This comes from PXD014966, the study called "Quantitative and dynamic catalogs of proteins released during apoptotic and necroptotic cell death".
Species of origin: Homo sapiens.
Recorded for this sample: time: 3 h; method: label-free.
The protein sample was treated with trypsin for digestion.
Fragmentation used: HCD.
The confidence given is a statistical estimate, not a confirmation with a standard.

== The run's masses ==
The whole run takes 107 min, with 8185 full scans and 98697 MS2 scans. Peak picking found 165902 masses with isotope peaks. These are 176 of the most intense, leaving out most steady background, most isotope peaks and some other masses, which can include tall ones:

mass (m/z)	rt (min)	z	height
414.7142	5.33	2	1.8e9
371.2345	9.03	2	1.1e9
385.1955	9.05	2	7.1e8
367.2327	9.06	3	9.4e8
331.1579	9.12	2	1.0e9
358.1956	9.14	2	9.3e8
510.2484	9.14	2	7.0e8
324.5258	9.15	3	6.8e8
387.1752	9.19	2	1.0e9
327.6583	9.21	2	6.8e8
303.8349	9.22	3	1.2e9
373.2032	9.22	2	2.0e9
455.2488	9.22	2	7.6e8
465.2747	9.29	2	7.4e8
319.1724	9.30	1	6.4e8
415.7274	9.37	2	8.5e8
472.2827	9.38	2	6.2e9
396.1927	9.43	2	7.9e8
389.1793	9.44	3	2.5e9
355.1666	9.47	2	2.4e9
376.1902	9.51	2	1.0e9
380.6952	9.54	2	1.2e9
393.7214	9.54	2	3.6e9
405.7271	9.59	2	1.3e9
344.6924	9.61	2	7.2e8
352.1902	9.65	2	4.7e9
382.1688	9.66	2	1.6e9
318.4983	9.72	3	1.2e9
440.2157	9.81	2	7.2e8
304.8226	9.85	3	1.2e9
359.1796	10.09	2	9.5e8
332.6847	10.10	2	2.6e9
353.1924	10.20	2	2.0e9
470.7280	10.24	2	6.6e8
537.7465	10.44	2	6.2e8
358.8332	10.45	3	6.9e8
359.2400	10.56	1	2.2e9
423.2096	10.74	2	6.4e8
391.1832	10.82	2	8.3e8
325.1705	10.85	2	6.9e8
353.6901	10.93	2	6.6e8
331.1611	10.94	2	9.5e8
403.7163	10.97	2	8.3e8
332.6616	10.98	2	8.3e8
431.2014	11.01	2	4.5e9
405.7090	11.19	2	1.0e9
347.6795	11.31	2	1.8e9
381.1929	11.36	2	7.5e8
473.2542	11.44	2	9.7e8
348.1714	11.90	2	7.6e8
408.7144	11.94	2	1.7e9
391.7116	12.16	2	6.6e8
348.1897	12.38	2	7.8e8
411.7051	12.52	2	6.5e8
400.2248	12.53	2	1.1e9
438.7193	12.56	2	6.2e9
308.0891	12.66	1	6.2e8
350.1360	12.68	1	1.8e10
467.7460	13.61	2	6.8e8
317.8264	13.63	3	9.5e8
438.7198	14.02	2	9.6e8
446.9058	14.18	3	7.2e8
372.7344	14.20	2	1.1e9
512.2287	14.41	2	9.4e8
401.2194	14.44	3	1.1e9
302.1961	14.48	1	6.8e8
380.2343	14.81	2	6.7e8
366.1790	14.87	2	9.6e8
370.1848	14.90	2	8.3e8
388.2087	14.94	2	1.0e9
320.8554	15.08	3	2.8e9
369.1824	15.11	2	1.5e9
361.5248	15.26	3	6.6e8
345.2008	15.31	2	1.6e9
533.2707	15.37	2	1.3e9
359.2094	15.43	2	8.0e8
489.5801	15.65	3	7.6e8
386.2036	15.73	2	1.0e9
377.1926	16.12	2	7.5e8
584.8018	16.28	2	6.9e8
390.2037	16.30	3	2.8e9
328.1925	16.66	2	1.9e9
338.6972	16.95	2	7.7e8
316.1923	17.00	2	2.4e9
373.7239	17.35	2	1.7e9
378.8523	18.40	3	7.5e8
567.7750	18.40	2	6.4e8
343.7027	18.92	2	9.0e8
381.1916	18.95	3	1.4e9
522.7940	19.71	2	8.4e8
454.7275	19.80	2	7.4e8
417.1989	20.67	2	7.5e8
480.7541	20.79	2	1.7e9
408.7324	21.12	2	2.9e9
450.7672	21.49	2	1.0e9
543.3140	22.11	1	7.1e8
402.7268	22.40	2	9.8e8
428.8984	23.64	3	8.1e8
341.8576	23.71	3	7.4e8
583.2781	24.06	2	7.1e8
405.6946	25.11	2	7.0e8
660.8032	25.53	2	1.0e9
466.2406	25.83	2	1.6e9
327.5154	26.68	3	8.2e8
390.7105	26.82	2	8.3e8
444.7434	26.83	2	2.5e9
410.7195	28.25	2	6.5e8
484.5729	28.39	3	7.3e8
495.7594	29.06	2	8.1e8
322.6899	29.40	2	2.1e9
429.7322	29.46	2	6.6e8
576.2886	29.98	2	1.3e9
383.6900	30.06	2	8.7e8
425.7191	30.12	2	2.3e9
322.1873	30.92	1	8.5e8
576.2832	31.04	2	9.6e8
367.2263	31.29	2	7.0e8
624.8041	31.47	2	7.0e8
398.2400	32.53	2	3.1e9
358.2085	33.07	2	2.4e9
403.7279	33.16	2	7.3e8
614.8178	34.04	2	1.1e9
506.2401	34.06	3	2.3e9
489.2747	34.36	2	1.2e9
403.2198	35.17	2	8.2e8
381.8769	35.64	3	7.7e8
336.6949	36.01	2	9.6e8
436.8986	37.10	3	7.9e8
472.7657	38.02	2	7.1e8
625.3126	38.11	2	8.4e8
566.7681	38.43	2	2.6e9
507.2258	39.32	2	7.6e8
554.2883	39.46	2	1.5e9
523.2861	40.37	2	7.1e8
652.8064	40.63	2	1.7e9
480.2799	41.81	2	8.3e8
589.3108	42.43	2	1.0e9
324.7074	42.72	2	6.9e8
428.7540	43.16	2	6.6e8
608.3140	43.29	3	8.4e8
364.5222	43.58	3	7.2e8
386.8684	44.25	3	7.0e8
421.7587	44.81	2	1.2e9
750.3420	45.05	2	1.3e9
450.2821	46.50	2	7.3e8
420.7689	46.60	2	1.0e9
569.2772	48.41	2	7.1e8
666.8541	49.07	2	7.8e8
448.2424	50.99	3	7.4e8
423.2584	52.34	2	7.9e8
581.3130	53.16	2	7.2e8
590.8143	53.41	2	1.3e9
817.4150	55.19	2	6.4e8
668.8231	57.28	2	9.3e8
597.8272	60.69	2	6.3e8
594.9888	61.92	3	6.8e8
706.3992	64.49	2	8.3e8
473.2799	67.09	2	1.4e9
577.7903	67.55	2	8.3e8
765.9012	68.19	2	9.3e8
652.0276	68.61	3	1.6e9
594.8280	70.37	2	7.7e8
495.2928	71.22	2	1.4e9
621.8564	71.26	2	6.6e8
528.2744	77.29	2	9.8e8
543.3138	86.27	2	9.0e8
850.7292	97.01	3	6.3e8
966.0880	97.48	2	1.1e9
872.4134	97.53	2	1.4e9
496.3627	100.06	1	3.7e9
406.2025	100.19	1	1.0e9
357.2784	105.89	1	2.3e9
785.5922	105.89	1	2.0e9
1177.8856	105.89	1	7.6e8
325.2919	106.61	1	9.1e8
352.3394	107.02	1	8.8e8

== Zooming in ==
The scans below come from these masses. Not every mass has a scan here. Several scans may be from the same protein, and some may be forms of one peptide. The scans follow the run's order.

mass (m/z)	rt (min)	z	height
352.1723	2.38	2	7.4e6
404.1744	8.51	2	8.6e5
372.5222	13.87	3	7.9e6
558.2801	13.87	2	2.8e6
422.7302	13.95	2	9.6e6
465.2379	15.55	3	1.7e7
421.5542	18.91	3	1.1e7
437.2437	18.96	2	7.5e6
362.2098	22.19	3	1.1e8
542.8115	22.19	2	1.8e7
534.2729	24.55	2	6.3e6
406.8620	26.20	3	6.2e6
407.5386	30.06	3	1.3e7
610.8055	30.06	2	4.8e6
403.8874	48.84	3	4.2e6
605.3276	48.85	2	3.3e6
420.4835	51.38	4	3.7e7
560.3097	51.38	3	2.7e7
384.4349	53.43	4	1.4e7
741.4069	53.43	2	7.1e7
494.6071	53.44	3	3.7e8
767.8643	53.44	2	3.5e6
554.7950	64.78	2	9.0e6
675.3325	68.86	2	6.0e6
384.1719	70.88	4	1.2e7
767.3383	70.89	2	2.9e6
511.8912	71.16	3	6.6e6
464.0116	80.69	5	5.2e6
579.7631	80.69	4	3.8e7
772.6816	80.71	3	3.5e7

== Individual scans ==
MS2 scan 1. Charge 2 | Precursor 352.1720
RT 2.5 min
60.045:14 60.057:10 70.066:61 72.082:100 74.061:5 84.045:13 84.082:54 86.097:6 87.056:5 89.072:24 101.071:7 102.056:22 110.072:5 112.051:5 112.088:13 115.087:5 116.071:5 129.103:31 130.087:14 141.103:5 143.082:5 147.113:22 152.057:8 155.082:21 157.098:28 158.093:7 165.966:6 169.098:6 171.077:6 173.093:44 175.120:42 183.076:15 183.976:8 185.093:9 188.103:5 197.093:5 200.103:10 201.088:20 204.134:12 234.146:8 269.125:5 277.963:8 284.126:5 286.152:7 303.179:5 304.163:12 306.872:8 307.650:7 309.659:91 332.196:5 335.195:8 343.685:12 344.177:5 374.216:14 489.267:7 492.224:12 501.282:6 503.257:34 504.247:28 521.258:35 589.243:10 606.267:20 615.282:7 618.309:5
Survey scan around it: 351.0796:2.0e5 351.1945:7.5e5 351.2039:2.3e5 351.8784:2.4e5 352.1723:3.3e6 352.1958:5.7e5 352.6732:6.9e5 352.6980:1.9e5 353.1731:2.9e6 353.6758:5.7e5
First choice: EAAEAGR, very weak; or AEEAGAR, very weak
The fragments do not clearly separate these candidates.
Ions assigned (best match): 84.045 is imm(E-H2O) | 102.056 is a1 | 112.088 is imm(R-NH3) | 158.093 is y1-NH3 | 173.093 is a2 | 175.120 is y1 | 183.076 is b2-H2O | 201.088 is b2 | 286.152 is y3-NH3 | 303.179 is y3 | 503.257 is y5

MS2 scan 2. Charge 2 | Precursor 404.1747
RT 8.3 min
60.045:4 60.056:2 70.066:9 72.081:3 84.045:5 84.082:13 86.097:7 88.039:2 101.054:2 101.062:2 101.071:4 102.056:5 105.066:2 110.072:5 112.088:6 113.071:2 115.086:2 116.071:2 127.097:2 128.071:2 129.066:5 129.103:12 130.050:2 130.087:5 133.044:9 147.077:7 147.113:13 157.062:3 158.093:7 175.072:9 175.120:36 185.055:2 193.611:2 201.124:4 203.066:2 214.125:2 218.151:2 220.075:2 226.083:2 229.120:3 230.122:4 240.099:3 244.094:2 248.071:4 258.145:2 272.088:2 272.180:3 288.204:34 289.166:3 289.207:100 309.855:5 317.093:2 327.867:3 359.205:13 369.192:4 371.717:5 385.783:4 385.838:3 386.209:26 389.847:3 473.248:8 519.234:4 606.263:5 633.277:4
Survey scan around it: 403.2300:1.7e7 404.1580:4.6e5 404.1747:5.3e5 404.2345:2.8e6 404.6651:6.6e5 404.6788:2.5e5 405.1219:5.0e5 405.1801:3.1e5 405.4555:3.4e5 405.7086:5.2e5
First choice: SSC[Carbamidomethyl]SPGGR, very strong
Ions assigned: 60.045 is a1 | 70.066 is imm(P) | 112.088 is imm(R-NH3) | 133.044 is imm(C(cam)) | 147.077 is a2 | 157.062 is b2-H2O | 158.093 is y1-NH3 | 175.072 is b2 | 175.120 is y1 | 193.611 is y4 2+ | 289.166 is y3 | 317.093 is b3-H2O | 369.192 is y4-NH3 | 386.209 is y4 | 473.248 is y5 | 633.277 is y6

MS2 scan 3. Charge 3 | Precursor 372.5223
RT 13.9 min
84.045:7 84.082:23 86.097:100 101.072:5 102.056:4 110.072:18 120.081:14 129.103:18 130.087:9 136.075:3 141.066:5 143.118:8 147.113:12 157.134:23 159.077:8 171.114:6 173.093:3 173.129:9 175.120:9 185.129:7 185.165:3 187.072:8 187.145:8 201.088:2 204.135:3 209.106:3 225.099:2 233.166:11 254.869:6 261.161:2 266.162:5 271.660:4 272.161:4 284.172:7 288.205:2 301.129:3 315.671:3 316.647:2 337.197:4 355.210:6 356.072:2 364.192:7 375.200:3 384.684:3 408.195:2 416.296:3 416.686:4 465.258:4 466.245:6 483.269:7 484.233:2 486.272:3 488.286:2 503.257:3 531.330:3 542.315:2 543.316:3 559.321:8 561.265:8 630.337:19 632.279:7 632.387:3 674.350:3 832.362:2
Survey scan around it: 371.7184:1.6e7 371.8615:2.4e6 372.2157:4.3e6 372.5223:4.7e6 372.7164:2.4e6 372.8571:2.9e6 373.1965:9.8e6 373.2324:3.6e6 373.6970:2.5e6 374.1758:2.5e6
First choice: ALVAESHNM[Oxidation]K, very strong
Ions assigned: 84.045 is imm(E-H2O) | 84.082 is imm(K-NH3) | 86.097 is imm(L/I) | 102.056 is imm(E) | 110.072 is imm(H) | 129.103 is y1-H2O | 130.087 is y1-NH3 | 147.113 is y1 | 157.134 is a2 | 185.129 is b2 | 316.647 is y5 2+ | 384.684 is y7-CH4SO 2+ | 408.195 is y3 | 416.686 is y7 2+ | 632.279 is y5 | 832.362 is y7

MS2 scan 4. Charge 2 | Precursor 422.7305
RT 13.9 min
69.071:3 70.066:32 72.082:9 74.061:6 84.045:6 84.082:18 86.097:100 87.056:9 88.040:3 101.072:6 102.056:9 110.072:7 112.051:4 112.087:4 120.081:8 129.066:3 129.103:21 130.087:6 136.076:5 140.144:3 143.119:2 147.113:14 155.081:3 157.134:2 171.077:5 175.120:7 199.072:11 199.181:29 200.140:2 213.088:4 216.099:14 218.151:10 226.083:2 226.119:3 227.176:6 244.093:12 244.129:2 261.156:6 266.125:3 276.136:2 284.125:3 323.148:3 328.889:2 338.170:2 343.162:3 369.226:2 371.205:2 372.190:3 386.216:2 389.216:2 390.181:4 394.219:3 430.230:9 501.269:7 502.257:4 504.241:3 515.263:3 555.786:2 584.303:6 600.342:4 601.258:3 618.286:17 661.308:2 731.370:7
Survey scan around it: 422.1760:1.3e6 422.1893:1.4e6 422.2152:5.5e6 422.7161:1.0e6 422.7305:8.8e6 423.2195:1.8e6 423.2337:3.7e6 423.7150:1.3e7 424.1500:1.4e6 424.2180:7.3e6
First choice: ILNDQNK, very strong
Ions assigned: 84.045 is imm(Q-NH3) | 84.082 is imm(K-NH3) | 86.097 is imm(L/I) | 87.056 is imm(N) | 88.040 is imm(D) | 101.072 is imm(Q) | 129.103 is y1-H2O | 130.087 is y1-NH3 | 147.113 is y1 | 199.181 is a2 | 216.099 is int(DQ-CO) | 227.176 is b2 | 244.093 is int(DQ) | 244.129 is y2-NH3 | 261.156 is y2 | 343.162 is int(LND) | 371.205 is y3-H2O | 372.190 is y3-NH3 | 389.216 is y3 | 504.241 is y4 | 584.303 is b5 | 601.258 is y5-NH3 | 618.286 is y5 | 731.370 is y6

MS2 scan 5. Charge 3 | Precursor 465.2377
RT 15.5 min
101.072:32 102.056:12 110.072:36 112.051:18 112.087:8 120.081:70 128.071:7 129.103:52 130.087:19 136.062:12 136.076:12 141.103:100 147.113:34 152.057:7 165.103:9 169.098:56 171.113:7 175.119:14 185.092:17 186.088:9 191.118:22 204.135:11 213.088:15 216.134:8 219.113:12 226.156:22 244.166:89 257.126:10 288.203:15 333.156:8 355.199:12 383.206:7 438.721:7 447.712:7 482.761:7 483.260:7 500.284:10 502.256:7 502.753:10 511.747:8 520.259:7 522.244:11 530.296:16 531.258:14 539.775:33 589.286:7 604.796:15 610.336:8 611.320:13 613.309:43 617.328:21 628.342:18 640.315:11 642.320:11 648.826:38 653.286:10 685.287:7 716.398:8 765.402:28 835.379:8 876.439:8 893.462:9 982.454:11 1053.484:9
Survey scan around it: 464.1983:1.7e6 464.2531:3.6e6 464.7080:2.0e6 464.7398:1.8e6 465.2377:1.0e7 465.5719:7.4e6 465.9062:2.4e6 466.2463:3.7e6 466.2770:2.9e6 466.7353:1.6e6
First choice: PAFGQQHQQQPK, very strong
Ions assigned: 101.072 is imm(Q) | 110.072 is imm(H) | 120.081 is imm(F) | 129.103 is y1-H2O | 130.087 is y1-NH3 | 141.103 is a2 | 147.113 is y1 | 169.098 is b2 | 186.088 is int(GQ) | 191.118 is int(AF-CO) | 219.113 is int(AF) | 226.156 is y2-H2O | 244.166 is y2 | 257.126 is int(QQ) | 333.156 is int(FGQ) | 355.199 is y3-NH3 | 383.206 is y6 2+ | 438.721 is y7-NH3 2+ | 447.712 is b8 2+ | 483.260 is y4-NH3 | 500.284 is y4 | 502.753 is y8-NH3 2+ | 511.747 is b9 2+ | 522.244 is int(QQHQ) | 531.258 is y9-NH3 2+ | 539.775 is y9 2+ | 604.796 is y10-NH3 2+ | 611.320 is y5-NH3 | 613.309 is y10 2+ | 628.342 is y5 | 640.315 is y11-NH3 2+ | 648.826 is y11 2+ | 765.402 is y6 | 876.439 is y7-NH3 | 893.462 is y7

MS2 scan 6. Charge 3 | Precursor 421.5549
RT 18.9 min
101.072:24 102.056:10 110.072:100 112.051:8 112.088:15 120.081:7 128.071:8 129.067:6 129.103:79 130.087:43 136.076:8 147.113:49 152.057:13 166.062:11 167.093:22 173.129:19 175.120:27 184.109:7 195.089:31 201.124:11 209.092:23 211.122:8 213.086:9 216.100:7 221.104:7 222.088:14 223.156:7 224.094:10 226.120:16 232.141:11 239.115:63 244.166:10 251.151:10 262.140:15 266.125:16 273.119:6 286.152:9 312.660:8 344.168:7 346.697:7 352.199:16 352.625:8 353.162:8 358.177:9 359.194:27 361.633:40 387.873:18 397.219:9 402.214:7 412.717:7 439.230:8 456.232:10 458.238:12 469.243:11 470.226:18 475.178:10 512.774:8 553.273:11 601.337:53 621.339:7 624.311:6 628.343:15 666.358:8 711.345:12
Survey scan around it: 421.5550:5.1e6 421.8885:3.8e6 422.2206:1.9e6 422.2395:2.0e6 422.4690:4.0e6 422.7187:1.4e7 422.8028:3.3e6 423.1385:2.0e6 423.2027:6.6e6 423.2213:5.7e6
First choice: THLSLSHQPDK, very strong
Ions assigned: 101.072 is imm(Q) | 110.072 is imm(H) | 129.103 is y1-H2O | 130.087 is y1-NH3 | 147.113 is y1 | 211.122 is a2 | 221.104 is b2-H2O | 239.115 is b2 | 262.140 is y2 | 312.660 is y5 2+ | 352.199 is b3 | 359.194 is y3 | 387.873 is y10 3+ | 412.717 is y7 2+ | 439.230 is b4 | 456.232 is y8 2+ | 469.243 is y4-H2O | 470.226 is y4-NH3 | 512.774 is y9 2+ | 621.339 is b6-H2O | 624.311 is y5 | 711.345 is y6

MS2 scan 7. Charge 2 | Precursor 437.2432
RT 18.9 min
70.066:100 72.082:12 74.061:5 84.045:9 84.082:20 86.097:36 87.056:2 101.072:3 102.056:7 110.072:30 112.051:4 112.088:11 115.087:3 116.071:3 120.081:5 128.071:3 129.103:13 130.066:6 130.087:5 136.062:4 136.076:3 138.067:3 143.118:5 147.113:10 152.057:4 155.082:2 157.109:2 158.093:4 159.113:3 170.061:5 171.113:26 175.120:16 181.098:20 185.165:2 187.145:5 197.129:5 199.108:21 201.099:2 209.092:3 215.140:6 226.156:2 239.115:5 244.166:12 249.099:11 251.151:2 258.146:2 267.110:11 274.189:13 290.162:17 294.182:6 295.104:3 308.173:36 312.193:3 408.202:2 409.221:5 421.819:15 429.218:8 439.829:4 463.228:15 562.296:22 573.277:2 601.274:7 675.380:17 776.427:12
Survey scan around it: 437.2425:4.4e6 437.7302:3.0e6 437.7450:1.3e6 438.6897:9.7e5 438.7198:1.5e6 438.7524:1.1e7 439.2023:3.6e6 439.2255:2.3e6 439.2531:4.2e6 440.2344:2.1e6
First choice: PTIVSNSR, very strong
Ions assigned: 70.066 is imm(P) | 72.082 is imm(V) | 74.061 is imm(T) | 86.097 is imm(L/I) | 87.056 is imm(N) | 112.088 is imm(R-NH3) | 157.109 is y1-H2O | 158.093 is y1-NH3 | 171.113 is a2 | 175.120 is y1 | 181.098 is b2-H2O | 187.145 is int(TI-CO) | 197.129 is int(TI-H2O) | 199.108 is b2 | 215.140 is int(TI) | 294.182 is b3-H2O | 312.193 is b3 | 463.228 is y4 | 562.296 is y5 | 675.380 is y6 | 776.427 is y7

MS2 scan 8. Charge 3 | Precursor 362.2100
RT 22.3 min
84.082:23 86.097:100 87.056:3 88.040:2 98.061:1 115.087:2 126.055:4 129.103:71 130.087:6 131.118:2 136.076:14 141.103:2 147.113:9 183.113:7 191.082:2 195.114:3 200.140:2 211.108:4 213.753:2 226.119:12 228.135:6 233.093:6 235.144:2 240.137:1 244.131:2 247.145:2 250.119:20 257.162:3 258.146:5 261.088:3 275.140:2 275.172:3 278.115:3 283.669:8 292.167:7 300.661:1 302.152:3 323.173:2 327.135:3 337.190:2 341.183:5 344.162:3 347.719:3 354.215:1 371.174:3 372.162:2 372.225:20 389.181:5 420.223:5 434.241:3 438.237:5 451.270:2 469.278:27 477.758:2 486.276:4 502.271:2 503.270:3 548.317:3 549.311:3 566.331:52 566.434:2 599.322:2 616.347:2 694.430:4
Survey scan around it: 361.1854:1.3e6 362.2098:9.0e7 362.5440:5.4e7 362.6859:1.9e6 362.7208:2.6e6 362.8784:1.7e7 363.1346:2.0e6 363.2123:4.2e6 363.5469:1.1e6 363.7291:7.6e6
First choice: LNYKPPPQK, very strong
Ions assigned: 84.082 is imm(K-NH3) | 86.097 is imm(L/I) | 87.056 is imm(N) | 129.103 is y1-H2O | 130.087 is y1-NH3 | 136.076 is imm(Y) | 147.113 is y1 | 195.114 is int(PP) | 200.140 is a2 | 211.108 is b2-NH3 | 226.119 is int(PQ) | 228.135 is b2 | 235.144 is y4 2+ | 250.119 is int(NY-CO) | 257.162 is y2-H2O | 258.146 is y2-NH3 | 275.172 is y2 | 278.115 is int(NY) | 283.669 is y5 2+ | 292.167 is int(YK) | 323.173 is int(PPQ) | 347.719 is y6 2+ | 354.215 is y3-H2O | 372.225 is y3 | 420.223 is int(PPPQ) | 451.270 is y4-H2O | 469.278 is y4 | 477.758 is y8-NH3 2+ | 486.276 is y8 2+ | 502.271 is b4-NH3 | 549.311 is y5-NH3 | 566.331 is y5 | 599.322 is b5-NH3 | 616.347 is b5 | 694.430 is y6

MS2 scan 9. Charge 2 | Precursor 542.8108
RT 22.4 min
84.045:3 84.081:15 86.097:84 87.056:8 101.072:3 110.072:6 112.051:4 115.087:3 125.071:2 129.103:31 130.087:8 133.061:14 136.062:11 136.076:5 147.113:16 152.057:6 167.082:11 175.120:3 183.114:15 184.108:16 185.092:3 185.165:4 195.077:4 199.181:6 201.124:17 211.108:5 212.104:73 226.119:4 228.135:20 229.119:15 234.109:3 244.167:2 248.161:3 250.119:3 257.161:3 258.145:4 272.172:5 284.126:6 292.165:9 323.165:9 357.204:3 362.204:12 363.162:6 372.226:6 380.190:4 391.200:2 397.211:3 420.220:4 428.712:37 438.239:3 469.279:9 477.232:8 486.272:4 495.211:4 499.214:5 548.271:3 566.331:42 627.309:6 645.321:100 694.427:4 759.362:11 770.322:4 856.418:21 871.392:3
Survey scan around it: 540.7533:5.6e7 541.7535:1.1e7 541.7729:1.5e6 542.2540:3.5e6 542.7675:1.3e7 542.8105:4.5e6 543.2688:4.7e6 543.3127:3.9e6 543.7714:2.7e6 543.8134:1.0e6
The same neutral mass as scan 8, at another charge and at about the same time. Recurring here: that scan's b2, y1, y3, y4, y5, y6 and y8 2+.
First choice: LNYKPPPQK, very strong
Ions assigned: 84.045 is imm(Q-NH3) | 84.081 is imm(K-NH3) | 86.097 is imm(L/I) | 87.056 is imm(N) | 101.072 is imm(Q) | 129.103 is y1-H2O | 130.087 is y1-NH3 | 136.076 is imm(Y) | 147.113 is y1 | 211.108 is b2-NH3 | 228.135 is b2 | 257.161 is y2-H2O | 258.145 is y2-NH3 | 292.165 is int(PPP) | 357.204 is b6 2+ | 372.226 is y3 | 391.200 is b3 | 469.279 is y4 | 486.272 is y8 2+ | 566.331 is y5 | 694.427 is y6

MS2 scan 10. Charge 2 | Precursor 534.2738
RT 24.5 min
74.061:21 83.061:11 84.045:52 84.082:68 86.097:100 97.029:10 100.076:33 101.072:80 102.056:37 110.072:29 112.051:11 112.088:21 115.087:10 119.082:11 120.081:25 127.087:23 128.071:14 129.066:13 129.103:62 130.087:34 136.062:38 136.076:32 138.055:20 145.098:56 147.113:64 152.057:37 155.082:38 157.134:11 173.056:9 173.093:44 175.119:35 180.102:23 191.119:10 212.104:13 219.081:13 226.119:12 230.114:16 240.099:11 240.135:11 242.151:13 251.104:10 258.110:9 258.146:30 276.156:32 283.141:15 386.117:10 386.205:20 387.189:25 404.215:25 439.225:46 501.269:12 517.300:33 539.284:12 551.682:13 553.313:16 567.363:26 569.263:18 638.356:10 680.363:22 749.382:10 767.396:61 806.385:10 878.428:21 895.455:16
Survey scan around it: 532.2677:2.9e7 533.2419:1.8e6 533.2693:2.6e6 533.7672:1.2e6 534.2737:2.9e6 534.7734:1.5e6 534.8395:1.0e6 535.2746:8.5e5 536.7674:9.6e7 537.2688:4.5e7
First choice: ATQSYLQEK, very strong
Ions assigned: 74.061 is imm(T) | 84.045 is imm(E-H2O) | 84.082 is imm(K-NH3) | 86.097 is imm(L/I) | 101.072 is imm(Q) | 102.056 is imm(E) | 129.103 is y1-H2O | 130.087 is y1-NH3 | 136.076 is imm(Y) | 145.098 is a2 | 147.113 is y1 | 155.082 is b2-H2O | 173.093 is b2 | 212.104 is int(TQ-H2O) | 230.114 is int(TQ) | 240.099 is int(QE-H2O) | 242.151 is int(LQ) | 251.104 is int(SY) | 258.110 is int(QE) | 258.146 is y2-H2O | 276.156 is y2 | 283.141 is b3-H2O | 386.205 is y3-H2O | 387.189 is y3-NH3 | 404.215 is y3 | 439.225 is y7-H2O 2+ | 517.300 is y4 | 680.363 is y5 | 749.382 is y6-H2O | 767.396 is y6 | 878.428 is y7-NH3 | 895.455 is y7

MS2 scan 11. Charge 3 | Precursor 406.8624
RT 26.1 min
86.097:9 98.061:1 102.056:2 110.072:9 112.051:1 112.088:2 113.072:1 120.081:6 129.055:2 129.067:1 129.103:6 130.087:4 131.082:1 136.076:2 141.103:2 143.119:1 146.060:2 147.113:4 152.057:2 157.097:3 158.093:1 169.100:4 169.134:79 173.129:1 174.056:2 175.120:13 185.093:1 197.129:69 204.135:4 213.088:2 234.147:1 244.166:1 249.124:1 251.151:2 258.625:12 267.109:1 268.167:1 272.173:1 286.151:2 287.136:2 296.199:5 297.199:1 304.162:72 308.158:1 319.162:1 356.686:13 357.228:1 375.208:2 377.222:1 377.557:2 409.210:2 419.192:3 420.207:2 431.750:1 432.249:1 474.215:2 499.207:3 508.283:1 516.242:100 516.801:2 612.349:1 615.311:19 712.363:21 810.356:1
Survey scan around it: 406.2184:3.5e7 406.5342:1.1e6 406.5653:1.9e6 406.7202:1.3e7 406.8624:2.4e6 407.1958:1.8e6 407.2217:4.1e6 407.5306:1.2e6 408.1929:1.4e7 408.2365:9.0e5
First choice: unidentified
Part of the spectrum fits: VPVPDER/2 at m/z 406.22, with 175.120 is y1 | 197.129 is b2 | 296.199 is b3 | 304.162 is y2 | 419.192 is y3 | 516.242 is y4 | 615.311 is y5 | 712.363 is y6

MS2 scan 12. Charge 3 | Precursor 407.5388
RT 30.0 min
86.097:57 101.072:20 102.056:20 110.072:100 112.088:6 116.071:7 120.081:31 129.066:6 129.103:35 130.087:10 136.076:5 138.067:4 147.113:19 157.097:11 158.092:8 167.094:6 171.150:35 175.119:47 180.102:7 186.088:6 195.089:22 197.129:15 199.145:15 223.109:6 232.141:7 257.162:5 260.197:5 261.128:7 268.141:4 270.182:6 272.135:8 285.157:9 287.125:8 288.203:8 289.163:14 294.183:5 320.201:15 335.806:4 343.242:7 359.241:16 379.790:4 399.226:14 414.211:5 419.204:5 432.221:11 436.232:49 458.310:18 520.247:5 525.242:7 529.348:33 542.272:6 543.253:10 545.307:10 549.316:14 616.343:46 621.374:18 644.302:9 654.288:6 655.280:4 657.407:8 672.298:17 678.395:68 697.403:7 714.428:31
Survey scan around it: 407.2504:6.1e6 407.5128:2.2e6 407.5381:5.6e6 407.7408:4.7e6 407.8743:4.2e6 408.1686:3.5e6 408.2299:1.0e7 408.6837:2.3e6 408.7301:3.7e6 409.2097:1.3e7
First choice: EREQELFNR, very strong
Ions assigned: 86.097 is imm(L/I) | 101.072 is imm(Q) | 102.056 is a1 | 112.088 is imm(R-NH3) | 120.081 is imm(F) | 158.092 is y1-NH3 | 175.119 is y1 | 268.141 is b2-H2O | 272.135 is y2-NH3 | 289.163 is y2 | 414.211 is int(REQ) | 419.204 is y3-NH3 | 436.232 is y3 | 525.242 is b4-H2O | 543.253 is b4 | 549.316 is y4 | 644.302 is a5 | 654.288 is b5-H2O | 672.298 is b5
Probably co-isolated: VGQAVALR/2 at m/z 407.25, with 157.097 is b2 | 285.157 is b3 | 288.203 is y2 | 359.241 is y3 | 458.310 is y4 | 529.348 is y5 | 657.407 is y6 | 714.428 is y7

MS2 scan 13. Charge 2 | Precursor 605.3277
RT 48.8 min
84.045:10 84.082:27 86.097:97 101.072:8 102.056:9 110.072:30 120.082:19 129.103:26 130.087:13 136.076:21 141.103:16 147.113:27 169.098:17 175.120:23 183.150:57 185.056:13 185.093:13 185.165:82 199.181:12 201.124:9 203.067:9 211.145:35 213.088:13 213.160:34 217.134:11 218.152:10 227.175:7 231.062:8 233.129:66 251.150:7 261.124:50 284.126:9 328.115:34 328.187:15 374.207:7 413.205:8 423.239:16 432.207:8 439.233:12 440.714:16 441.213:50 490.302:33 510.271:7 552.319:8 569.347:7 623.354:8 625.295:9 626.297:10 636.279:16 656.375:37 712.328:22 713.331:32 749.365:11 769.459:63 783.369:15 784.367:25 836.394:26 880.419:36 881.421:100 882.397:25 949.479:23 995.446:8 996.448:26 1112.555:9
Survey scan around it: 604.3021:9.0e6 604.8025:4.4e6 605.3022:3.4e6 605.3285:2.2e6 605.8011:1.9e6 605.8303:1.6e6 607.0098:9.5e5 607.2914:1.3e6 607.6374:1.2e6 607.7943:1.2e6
First choice: DDPIISTHLAK, very strong
Ions assigned: 84.082 is imm(K-NH3) | 86.097 is imm(L/I) | 110.072 is imm(H) | 129.103 is y1-H2O | 130.087 is y1-NH3 | 147.113 is y1 | 201.124 is y2-NH3 | 203.067 is a2 | 218.152 is y2 | 231.062 is b2 | 328.115 is b3 | 439.233 is int(ISTH) | 490.302 is y9 2+ | 552.319 is y5-NH3 | 569.347 is y5 | 656.375 is y6 | 769.459 is y7
Probably co-isolated: VLDPASSDFTR/2 at m/z 604.30, with 175.120 is y1 | 213.160 is b2 | 328.187 is b3 | 423.239 is y3 | 625.295 is y5 | 712.328 is y6 | 783.369 is y7 | 880.419 is y8 | 995.446 is y9

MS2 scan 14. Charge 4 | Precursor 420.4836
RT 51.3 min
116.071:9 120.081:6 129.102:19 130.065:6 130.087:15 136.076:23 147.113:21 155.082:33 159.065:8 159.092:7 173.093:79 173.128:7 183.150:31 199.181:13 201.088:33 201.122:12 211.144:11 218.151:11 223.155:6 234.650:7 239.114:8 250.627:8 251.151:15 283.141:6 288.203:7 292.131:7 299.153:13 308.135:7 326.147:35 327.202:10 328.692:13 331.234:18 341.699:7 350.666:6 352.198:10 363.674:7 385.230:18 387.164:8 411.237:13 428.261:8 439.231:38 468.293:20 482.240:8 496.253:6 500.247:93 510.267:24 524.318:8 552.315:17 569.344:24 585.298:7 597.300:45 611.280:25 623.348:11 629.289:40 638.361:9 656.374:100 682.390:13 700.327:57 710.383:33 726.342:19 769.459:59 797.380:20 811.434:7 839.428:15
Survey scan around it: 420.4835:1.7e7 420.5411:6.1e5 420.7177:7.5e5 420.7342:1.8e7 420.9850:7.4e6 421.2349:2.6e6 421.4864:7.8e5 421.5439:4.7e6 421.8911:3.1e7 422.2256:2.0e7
Compared with scan 13, this peptide measures about 469.26 Da heavier. Recurring here: scan 13's y1, y2, y5, y6 and y7. Shifted by that mass: scan 13's b2 to 700.327 (b6 here), b3 to 797.380 (b7 here).
First choice: AELRDDPIISTHLAK, very strong
Ions assigned: 129.102 is y1-H2O | 130.087 is y1-NH3 | 147.113 is y1 | 173.093 is a2 | 183.150 is int(PI-CO) | 201.088 is b2 | 201.122 is y2-NH3 | 211.144 is int(PI) | 218.151 is y2 | 223.155 is int(HL-CO) | 234.650 is y4 2+ | 239.114 is int(TH) | 251.151 is int(HL) | 308.135 is int(STH-H2O) | 326.147 is int(STH) | 327.202 is y9 3+ | 328.692 is y6 2+ | 331.234 is y3 | 350.666 is b6 2+ | 352.198 is int(THL) | 385.230 is y7 2+ | 387.164 is int(RDD) | 439.231 is int(ISTH) | 468.293 is y4 | 500.247 is int(LRDD) | 552.315 is y5-NH3 | 569.344 is y5 | 585.298 is b5 | 638.361 is y6-H2O | 656.374 is y6 | 700.327 is b6 | 769.459 is y7 | 797.380 is b7

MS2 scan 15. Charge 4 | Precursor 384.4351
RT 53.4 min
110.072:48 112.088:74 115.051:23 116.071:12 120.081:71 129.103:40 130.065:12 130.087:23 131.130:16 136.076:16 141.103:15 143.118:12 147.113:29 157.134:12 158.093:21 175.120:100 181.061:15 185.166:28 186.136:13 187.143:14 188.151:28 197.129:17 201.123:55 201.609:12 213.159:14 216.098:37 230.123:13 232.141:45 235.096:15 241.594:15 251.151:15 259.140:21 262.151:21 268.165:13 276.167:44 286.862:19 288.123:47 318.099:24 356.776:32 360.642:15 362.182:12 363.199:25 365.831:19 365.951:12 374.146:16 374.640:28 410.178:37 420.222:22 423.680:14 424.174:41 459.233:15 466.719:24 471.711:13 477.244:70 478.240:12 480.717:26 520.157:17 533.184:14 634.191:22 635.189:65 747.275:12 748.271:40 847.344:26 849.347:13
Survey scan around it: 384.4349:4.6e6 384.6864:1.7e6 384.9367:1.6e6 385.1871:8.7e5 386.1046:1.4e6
First choice: SQIHDIVLVGGSTR and an iron(III) ion in place of three protons (+52.911 Da), position not fixed by the fragments, strong
Ions assigned: 110.072 is imm(H) | 112.088 is imm(R-NH3) | 158.093 is y1-NH3 | 175.120 is y1 | 201.609 is y4-H2O 2+ | 216.098 is b2 | 230.123 is y5-H2O 2+ | 259.140 is y2-NH3 | 276.167 is y2 | 363.199 is y3 | 420.222 is y4 | 459.233 is y5-H2O | 477.244 is y5

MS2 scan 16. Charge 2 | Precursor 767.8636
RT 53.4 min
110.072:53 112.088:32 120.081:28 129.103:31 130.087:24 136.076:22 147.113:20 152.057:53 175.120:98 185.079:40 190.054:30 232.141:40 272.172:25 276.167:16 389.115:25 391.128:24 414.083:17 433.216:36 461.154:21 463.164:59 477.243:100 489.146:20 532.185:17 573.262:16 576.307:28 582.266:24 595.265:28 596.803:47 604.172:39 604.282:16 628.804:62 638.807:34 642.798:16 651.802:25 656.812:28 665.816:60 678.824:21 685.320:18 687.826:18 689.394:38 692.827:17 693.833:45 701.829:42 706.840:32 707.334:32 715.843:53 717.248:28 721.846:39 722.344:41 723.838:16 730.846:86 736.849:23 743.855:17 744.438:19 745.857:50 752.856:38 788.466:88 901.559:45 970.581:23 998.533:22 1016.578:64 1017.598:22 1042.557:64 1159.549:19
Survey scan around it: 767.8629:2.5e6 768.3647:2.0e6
The same neutral mass as scan 15, at another charge and at about the same time. The peaks in common include scan 15's y1, y2 and y5.
First choice: SQIHDIVLVGGSTR + an iron(III) ion in place of three protons (+52.911 Da) (site open), strong
Ions assigned: 110.072 is imm(H) | 112.088 is imm(R-NH3) | 175.120 is y1 | 276.167 is y2 | 477.243 is y5 | 576.307 is y6 | 595.265 is y11-NH3 2+ | 651.802 is y12-NH3 2+ | 689.394 is y7 | 715.843 is y13-NH3 2+ | 788.466 is y8 | 901.559 is y9

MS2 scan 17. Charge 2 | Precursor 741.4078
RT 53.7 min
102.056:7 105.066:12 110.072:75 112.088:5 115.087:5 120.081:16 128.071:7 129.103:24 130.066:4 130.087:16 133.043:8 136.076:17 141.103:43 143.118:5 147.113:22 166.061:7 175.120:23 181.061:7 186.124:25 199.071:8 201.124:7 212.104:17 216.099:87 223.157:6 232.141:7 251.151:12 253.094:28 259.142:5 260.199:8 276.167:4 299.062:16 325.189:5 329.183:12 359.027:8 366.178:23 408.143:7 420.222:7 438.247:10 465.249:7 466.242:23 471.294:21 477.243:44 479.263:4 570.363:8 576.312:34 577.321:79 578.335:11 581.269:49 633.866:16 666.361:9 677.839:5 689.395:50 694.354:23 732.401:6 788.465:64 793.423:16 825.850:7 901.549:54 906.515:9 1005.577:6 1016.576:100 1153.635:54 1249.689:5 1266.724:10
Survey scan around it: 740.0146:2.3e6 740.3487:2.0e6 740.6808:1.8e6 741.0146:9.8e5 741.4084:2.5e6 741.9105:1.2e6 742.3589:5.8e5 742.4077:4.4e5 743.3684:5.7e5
Against scan 15, this peptide measures about 52.91 Da lighter. The peaks in common include scan 15's b2, y1, y2, y4 and y5.
First choice: SQIHDIVLVGGSTR, very strong
Ions assigned: 110.072 is imm(H) | 112.088 is imm(R-NH3) | 175.120 is y1 | 199.071 is b2-NH3 | 216.099 is b2 | 223.157 is int(IH-CO) | 251.151 is int(IH) | 253.094 is int(HD) | 259.142 is y2-NH3 | 276.167 is y2 | 329.183 is b3 | 366.178 is int(IHD) | 420.222 is y4 | 438.247 is a4 | 465.249 is int(HDIV) | 466.242 is b4 | 477.243 is y5 | 479.263 is int(IHDI) | 576.312 is y6 | 577.321 is y11 2+ | 581.269 is b5 | 633.866 is y12 2+ | 666.361 is a6 | 689.395 is y7 | 694.354 is b6 | 732.401 is p-H2O 2+ | 788.465 is y8 | 793.423 is b7 | 901.549 is y9 | 906.515 is b8 | 1005.577 is b9 | 1016.576 is y10 | 1153.635 is y11 | 1249.689 is y12-NH3 | 1266.724 is y12

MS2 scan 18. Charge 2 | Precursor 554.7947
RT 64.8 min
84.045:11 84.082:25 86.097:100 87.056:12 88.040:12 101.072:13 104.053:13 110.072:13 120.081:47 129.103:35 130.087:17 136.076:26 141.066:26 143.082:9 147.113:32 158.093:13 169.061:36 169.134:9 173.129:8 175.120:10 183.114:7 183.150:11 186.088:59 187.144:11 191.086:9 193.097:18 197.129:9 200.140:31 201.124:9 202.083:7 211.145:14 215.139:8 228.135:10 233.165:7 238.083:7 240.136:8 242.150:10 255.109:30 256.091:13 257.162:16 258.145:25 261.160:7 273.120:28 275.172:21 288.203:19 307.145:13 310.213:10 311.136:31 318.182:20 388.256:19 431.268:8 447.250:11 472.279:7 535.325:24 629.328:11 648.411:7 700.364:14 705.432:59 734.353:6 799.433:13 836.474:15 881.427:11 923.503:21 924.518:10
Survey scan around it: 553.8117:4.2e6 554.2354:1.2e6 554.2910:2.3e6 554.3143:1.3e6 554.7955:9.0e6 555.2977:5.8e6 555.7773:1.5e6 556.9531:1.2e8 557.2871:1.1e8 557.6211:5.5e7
First choice: ANSMGLFLQK, very strong
Ions assigned: 84.045 is imm(Q-NH3) | 84.082 is imm(K-NH3) | 86.097 is imm(L/I) | 87.056 is imm(N) | 101.072 is imm(Q) | 104.053 is imm(M) | 120.081 is imm(F) | 129.103 is y1-H2O | 130.087 is y1-NH3 | 147.113 is y1 | 158.093 is a2 | 169.061 is b2-NH3 | 186.088 is b2 | 202.083 is int(NS) | 233.165 is int(LF-CO) | 242.150 is int(LQ) | 255.109 is b3-H2O | 256.091 is b3-NH3 | 257.162 is y2-H2O | 258.145 is y2-NH3 | 261.160 is int(LF) | 273.120 is b3 | 275.172 is y2 | 318.182 is int(GLF) | 388.256 is y3 | 431.268 is int(GLFL) | 535.325 is y4 | 648.411 is y5 | 705.432 is y6 | 836.474 is y7 | 923.503 is y8
Probably co-isolated: VPLVAPEDLR/2 at m/z 554.82, with 175.120 is y1 | 197.129 is b2 | 288.203 is y2 | 310.213 is b3 | 629.328 is y5 | 700.364 is y6 | 799.433 is y7

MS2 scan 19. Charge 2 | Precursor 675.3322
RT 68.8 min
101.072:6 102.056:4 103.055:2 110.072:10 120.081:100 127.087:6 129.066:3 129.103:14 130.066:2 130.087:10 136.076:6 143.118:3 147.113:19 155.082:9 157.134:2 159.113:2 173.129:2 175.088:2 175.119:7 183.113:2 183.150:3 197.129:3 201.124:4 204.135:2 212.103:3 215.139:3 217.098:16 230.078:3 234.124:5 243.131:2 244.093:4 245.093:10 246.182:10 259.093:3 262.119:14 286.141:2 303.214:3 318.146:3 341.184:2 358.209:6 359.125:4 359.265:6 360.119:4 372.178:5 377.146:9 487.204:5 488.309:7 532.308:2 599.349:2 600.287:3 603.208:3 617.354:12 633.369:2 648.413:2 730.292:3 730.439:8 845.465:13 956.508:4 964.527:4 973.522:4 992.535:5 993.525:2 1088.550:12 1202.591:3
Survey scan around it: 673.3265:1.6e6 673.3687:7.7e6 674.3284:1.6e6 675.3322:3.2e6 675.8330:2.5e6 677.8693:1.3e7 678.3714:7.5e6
First choice: FNDQDIEEIVK, very strong
Ions assigned: 101.072 is imm(Q) | 102.056 is imm(E) | 120.081 is imm(F) | 129.103 is y1-H2O | 130.087 is y1-NH3 | 147.113 is y1 | 230.078 is int(ND) | 234.124 is a2 | 244.093 is int(DQ) | 245.093 is b2-NH3 | 246.182 is y2 | 259.093 is int(EE) | 262.119 is b2 | 359.265 is y3 | 360.119 is b3-NH3 | 372.178 is int(IEE) | 377.146 is b3 | 487.204 is int(DIEE) | 488.309 is y4 | 603.208 is b5-NH3 | 617.354 is y5 | 730.439 is y6 | 845.465 is y7 | 973.522 is y8 | 1088.550 is y9 | 1202.591 is y10

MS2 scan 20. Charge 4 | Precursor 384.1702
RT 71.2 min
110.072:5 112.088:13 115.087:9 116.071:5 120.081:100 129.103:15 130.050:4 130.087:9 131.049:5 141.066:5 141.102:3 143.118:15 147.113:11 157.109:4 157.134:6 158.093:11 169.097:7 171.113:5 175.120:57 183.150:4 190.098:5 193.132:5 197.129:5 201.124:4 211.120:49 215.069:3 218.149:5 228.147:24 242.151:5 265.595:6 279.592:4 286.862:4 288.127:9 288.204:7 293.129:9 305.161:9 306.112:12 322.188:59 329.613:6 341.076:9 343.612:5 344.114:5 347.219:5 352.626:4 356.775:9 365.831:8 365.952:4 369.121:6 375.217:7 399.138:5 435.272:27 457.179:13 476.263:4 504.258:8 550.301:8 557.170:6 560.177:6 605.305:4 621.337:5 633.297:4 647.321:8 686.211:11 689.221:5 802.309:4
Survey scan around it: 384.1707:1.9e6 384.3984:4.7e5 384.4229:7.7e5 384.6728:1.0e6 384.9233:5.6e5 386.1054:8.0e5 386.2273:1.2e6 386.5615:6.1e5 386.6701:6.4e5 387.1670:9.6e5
First choice: ARFEELNADLFR and an iron(III) ion in place of three protons (+52.911 Da), position not fixed by the fragments, strong
Ions assigned: 112.088 is imm(R-NH3) | 120.081 is imm(F) | 157.109 is y1-H2O | 158.093 is y1-NH3 | 175.120 is y1 | 211.120 is b2-NH3 | 228.147 is b2 | 305.161 is y2-NH3 | 322.188 is y2 | 343.612 is b5 2+ | 347.219 is a3 | 375.217 is b3 | 435.272 is y3 | 457.179 is b7 2+ | 476.263 is a4 | 504.258 is b4 | 550.301 is y4 | 621.337 is y5 | 686.211 is b5

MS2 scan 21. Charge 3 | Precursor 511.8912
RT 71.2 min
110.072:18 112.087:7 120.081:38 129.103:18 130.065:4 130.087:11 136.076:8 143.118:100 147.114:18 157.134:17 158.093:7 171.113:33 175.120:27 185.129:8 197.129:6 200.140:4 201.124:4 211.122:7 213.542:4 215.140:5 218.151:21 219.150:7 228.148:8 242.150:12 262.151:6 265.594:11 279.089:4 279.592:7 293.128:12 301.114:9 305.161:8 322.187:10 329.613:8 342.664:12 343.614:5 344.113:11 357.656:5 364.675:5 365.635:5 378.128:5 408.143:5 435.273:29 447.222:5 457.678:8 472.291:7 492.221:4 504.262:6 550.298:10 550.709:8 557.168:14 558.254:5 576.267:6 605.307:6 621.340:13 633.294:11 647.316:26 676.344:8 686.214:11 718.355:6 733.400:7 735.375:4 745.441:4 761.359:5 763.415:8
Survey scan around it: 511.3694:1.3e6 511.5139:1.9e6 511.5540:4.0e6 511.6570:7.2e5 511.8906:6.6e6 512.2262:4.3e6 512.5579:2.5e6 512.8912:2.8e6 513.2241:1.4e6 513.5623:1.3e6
Same neutral mass as scan 20, in a different charge state and at about the same time. A modification may sit on another residue here, which would move the fragments between the two sites. Recurring here: that scan's b2, b5, b5 2+, y1, y2, y3, y4 and y5.
First choice: ARFEELNADLFR, carrying an iron(III) ion in place of three protons (+52.911 Da) at an undetermined site, strong
Ions assigned: 112.087 is imm(R-NH3) | 120.081 is imm(F) | 158.093 is y1-NH3 | 175.120 is y1 | 211.122 is b2-NH3 | 228.148 is b2 | 279.089 is b4 2+ | 301.114 is int(NAD) | 305.161 is y2-NH3 | 322.187 is y2 | 343.614 is b5 2+ | 435.273 is y3 | 447.222 is int(ADLF) | 550.298 is y4 | 557.168 is b4 | 621.340 is y5 | 686.214 is b5 | 718.355 is y6-NH3 | 735.375 is y6

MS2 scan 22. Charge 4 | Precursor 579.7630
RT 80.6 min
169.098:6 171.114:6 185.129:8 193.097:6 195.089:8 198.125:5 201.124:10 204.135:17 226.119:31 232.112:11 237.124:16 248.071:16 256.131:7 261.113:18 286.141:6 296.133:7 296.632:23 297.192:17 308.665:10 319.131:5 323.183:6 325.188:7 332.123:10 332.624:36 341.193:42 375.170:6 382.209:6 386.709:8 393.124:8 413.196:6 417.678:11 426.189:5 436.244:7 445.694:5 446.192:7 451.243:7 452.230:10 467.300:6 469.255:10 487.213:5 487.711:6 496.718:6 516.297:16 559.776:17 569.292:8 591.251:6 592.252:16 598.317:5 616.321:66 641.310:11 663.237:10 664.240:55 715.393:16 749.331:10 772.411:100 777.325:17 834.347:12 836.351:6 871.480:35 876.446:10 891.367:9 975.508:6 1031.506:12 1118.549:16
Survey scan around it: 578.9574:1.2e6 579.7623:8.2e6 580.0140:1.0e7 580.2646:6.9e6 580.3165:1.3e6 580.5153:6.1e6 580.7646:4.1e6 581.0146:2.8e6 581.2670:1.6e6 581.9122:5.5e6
First choice: GPAVGIDLGTTYSC[Carbamidomethyl]VGVFQHGK and an iron(III) ion in place of three protons (+52.911 Da), position not fixed by the fragments, strong
Ions assigned: 169.098 is int(PA) | 171.114 is int(AV) | 195.089 is int(HG) | 198.125 is a3 | 204.135 is y2 | 226.119 is b3 | 248.071 is int(SC[Carbamidomethyl]) | 297.192 is a4 | 308.665 is y5 2+ | 323.183 is y3-H2O | 325.188 is b4 | 341.193 is y3 | 382.209 is b5 | 386.709 is y7 2+ | 413.196 is int(FQH) | 436.244 is y8 2+ | 451.243 is y4-H2O | 452.230 is y4-NH3 | 469.255 is y4 | 559.776 is y10 2+ | 616.321 is y5 | 641.310 is y11 2+ | 663.237 is b7 | 715.393 is y6 | 772.411 is y7 | 871.480 is y8 | 1031.506 is y9 | 1118.549 is y10

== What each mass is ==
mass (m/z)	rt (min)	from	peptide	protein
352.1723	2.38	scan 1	EAAEAGR (only a guess)	-
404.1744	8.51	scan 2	SSC[Carbamidomethyl]SPGGR	MTHFD1L
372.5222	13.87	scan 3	ALVAESHNM[Oxidation]K	RTF1
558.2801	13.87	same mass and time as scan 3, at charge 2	ALVAESHNM[Oxidation]K	RTF1
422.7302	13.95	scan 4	ILNDQNK	KTN1
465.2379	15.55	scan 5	PAFGQQHQQQPK	YLPM1
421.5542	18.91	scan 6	THLSLSHQPDK	MTHFD1L
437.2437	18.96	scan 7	PTIVSNSR	RTF1
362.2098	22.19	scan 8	LNYKPPPQK	ARHGDIB
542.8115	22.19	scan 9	LNYKPPPQK	ARHGDIB
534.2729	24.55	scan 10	ATQSYLQEK	YLPM1
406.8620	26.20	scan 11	unassigned	-
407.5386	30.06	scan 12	EREQELFNR	RTF1
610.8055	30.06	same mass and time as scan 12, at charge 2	EREQELFNR	RTF1
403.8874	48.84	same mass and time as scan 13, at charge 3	DDPIISTHLAK	PSMD11
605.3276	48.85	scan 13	DDPIISTHLAK	PSMD11
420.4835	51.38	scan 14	AELRDDPIISTHLAK	PSMD11
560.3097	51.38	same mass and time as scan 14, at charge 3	AELRDDPIISTHLAK	PSMD11
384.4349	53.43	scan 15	SQIHDIVLVGGSTR and an iron(III) ion in place of three protons (+52.911 Da), position not fixed by the fragments	HSPA8
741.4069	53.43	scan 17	SQIHDIVLVGGSTR	HSPA8
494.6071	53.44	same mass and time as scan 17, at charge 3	SQIHDIVLVGGSTR	HSPA8
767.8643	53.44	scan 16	SQIHDIVLVGGSTR plus an iron(III) ion in place of three protons (+52.911 Da), site not determined	HSPA8
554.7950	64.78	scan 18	ANSMGLFLQK	FDFT1
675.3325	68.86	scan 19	FNDQDIEEIVK	RTF1
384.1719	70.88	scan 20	ARFEELNADLFR + an iron(III) ion in place of three protons (+52.911 Da) (site open)	HSPA8 (or a close relative)
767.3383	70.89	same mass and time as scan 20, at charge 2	ARFEELNADLFR + an iron(III) ion in place of three protons (+52.911 Da) (site open)	HSPA8 (or a close relative)
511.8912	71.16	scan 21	ARFEELNADLFR, carrying an iron(III) ion in place of three protons (+52.911 Da) at an undetermined site	HSPA8 (or a close relative)
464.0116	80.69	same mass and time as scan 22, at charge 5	GPAVGIDLGTTYSC[Carbamidomethyl]VGVFQHGK + an iron(III) ion in place of three protons (+52.911 Da) (site open)	HSPA8
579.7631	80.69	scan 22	GPAVGIDLGTTYSC[Carbamidomethyl]VGVFQHGK + an iron(III) ion in place of three protons (+52.911 Da) (site open)	HSPA8
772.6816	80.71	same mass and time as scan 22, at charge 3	GPAVGIDLGTTYSC[Carbamidomethyl]VGVFQHGK + an iron(III) ion in place of three protons (+52.911 Da) (site open)	HSPA8

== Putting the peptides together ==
- Scans 2 and 6: 2 peptides of Monofunctional C1-tetrahydrofolate synthase, mitochondrial (MTHFD1L, Q6UB35). These scans cover residues 59-66 and 910-920 of its 978 residues.
- Scans 3, 7, 12 and 19: 4 peptides of RNA polymerase-associated protein RTF1 homolog (RTF1, Q92541). These scans cover residues 203-211, 487-497, 578-587 and 601-608 of its 710 residues.
- Scans 5 and 10: 2 peptides of YLP motif-containing protein 1 (YLPM1, P49750). These scans cover residues 491-499 and 842-853 of its 2146 residues.
- Scans 13 and 14: 2 peptides of 26S proteasome non-ATPase regulatory subunit 11 (PSMD11, O00231). These scans cover residues 311-325 of its 422 residues.
- Scans 15, 16, 17, 20, 21 and 22: 3 peptides of Heat shock cognate 71 kDa protein (HSPA8, P11142). These scans cover residues 4-25, 300-311 and 329-342 of its 646 residues. 1 of the peptides could also come from a close relative.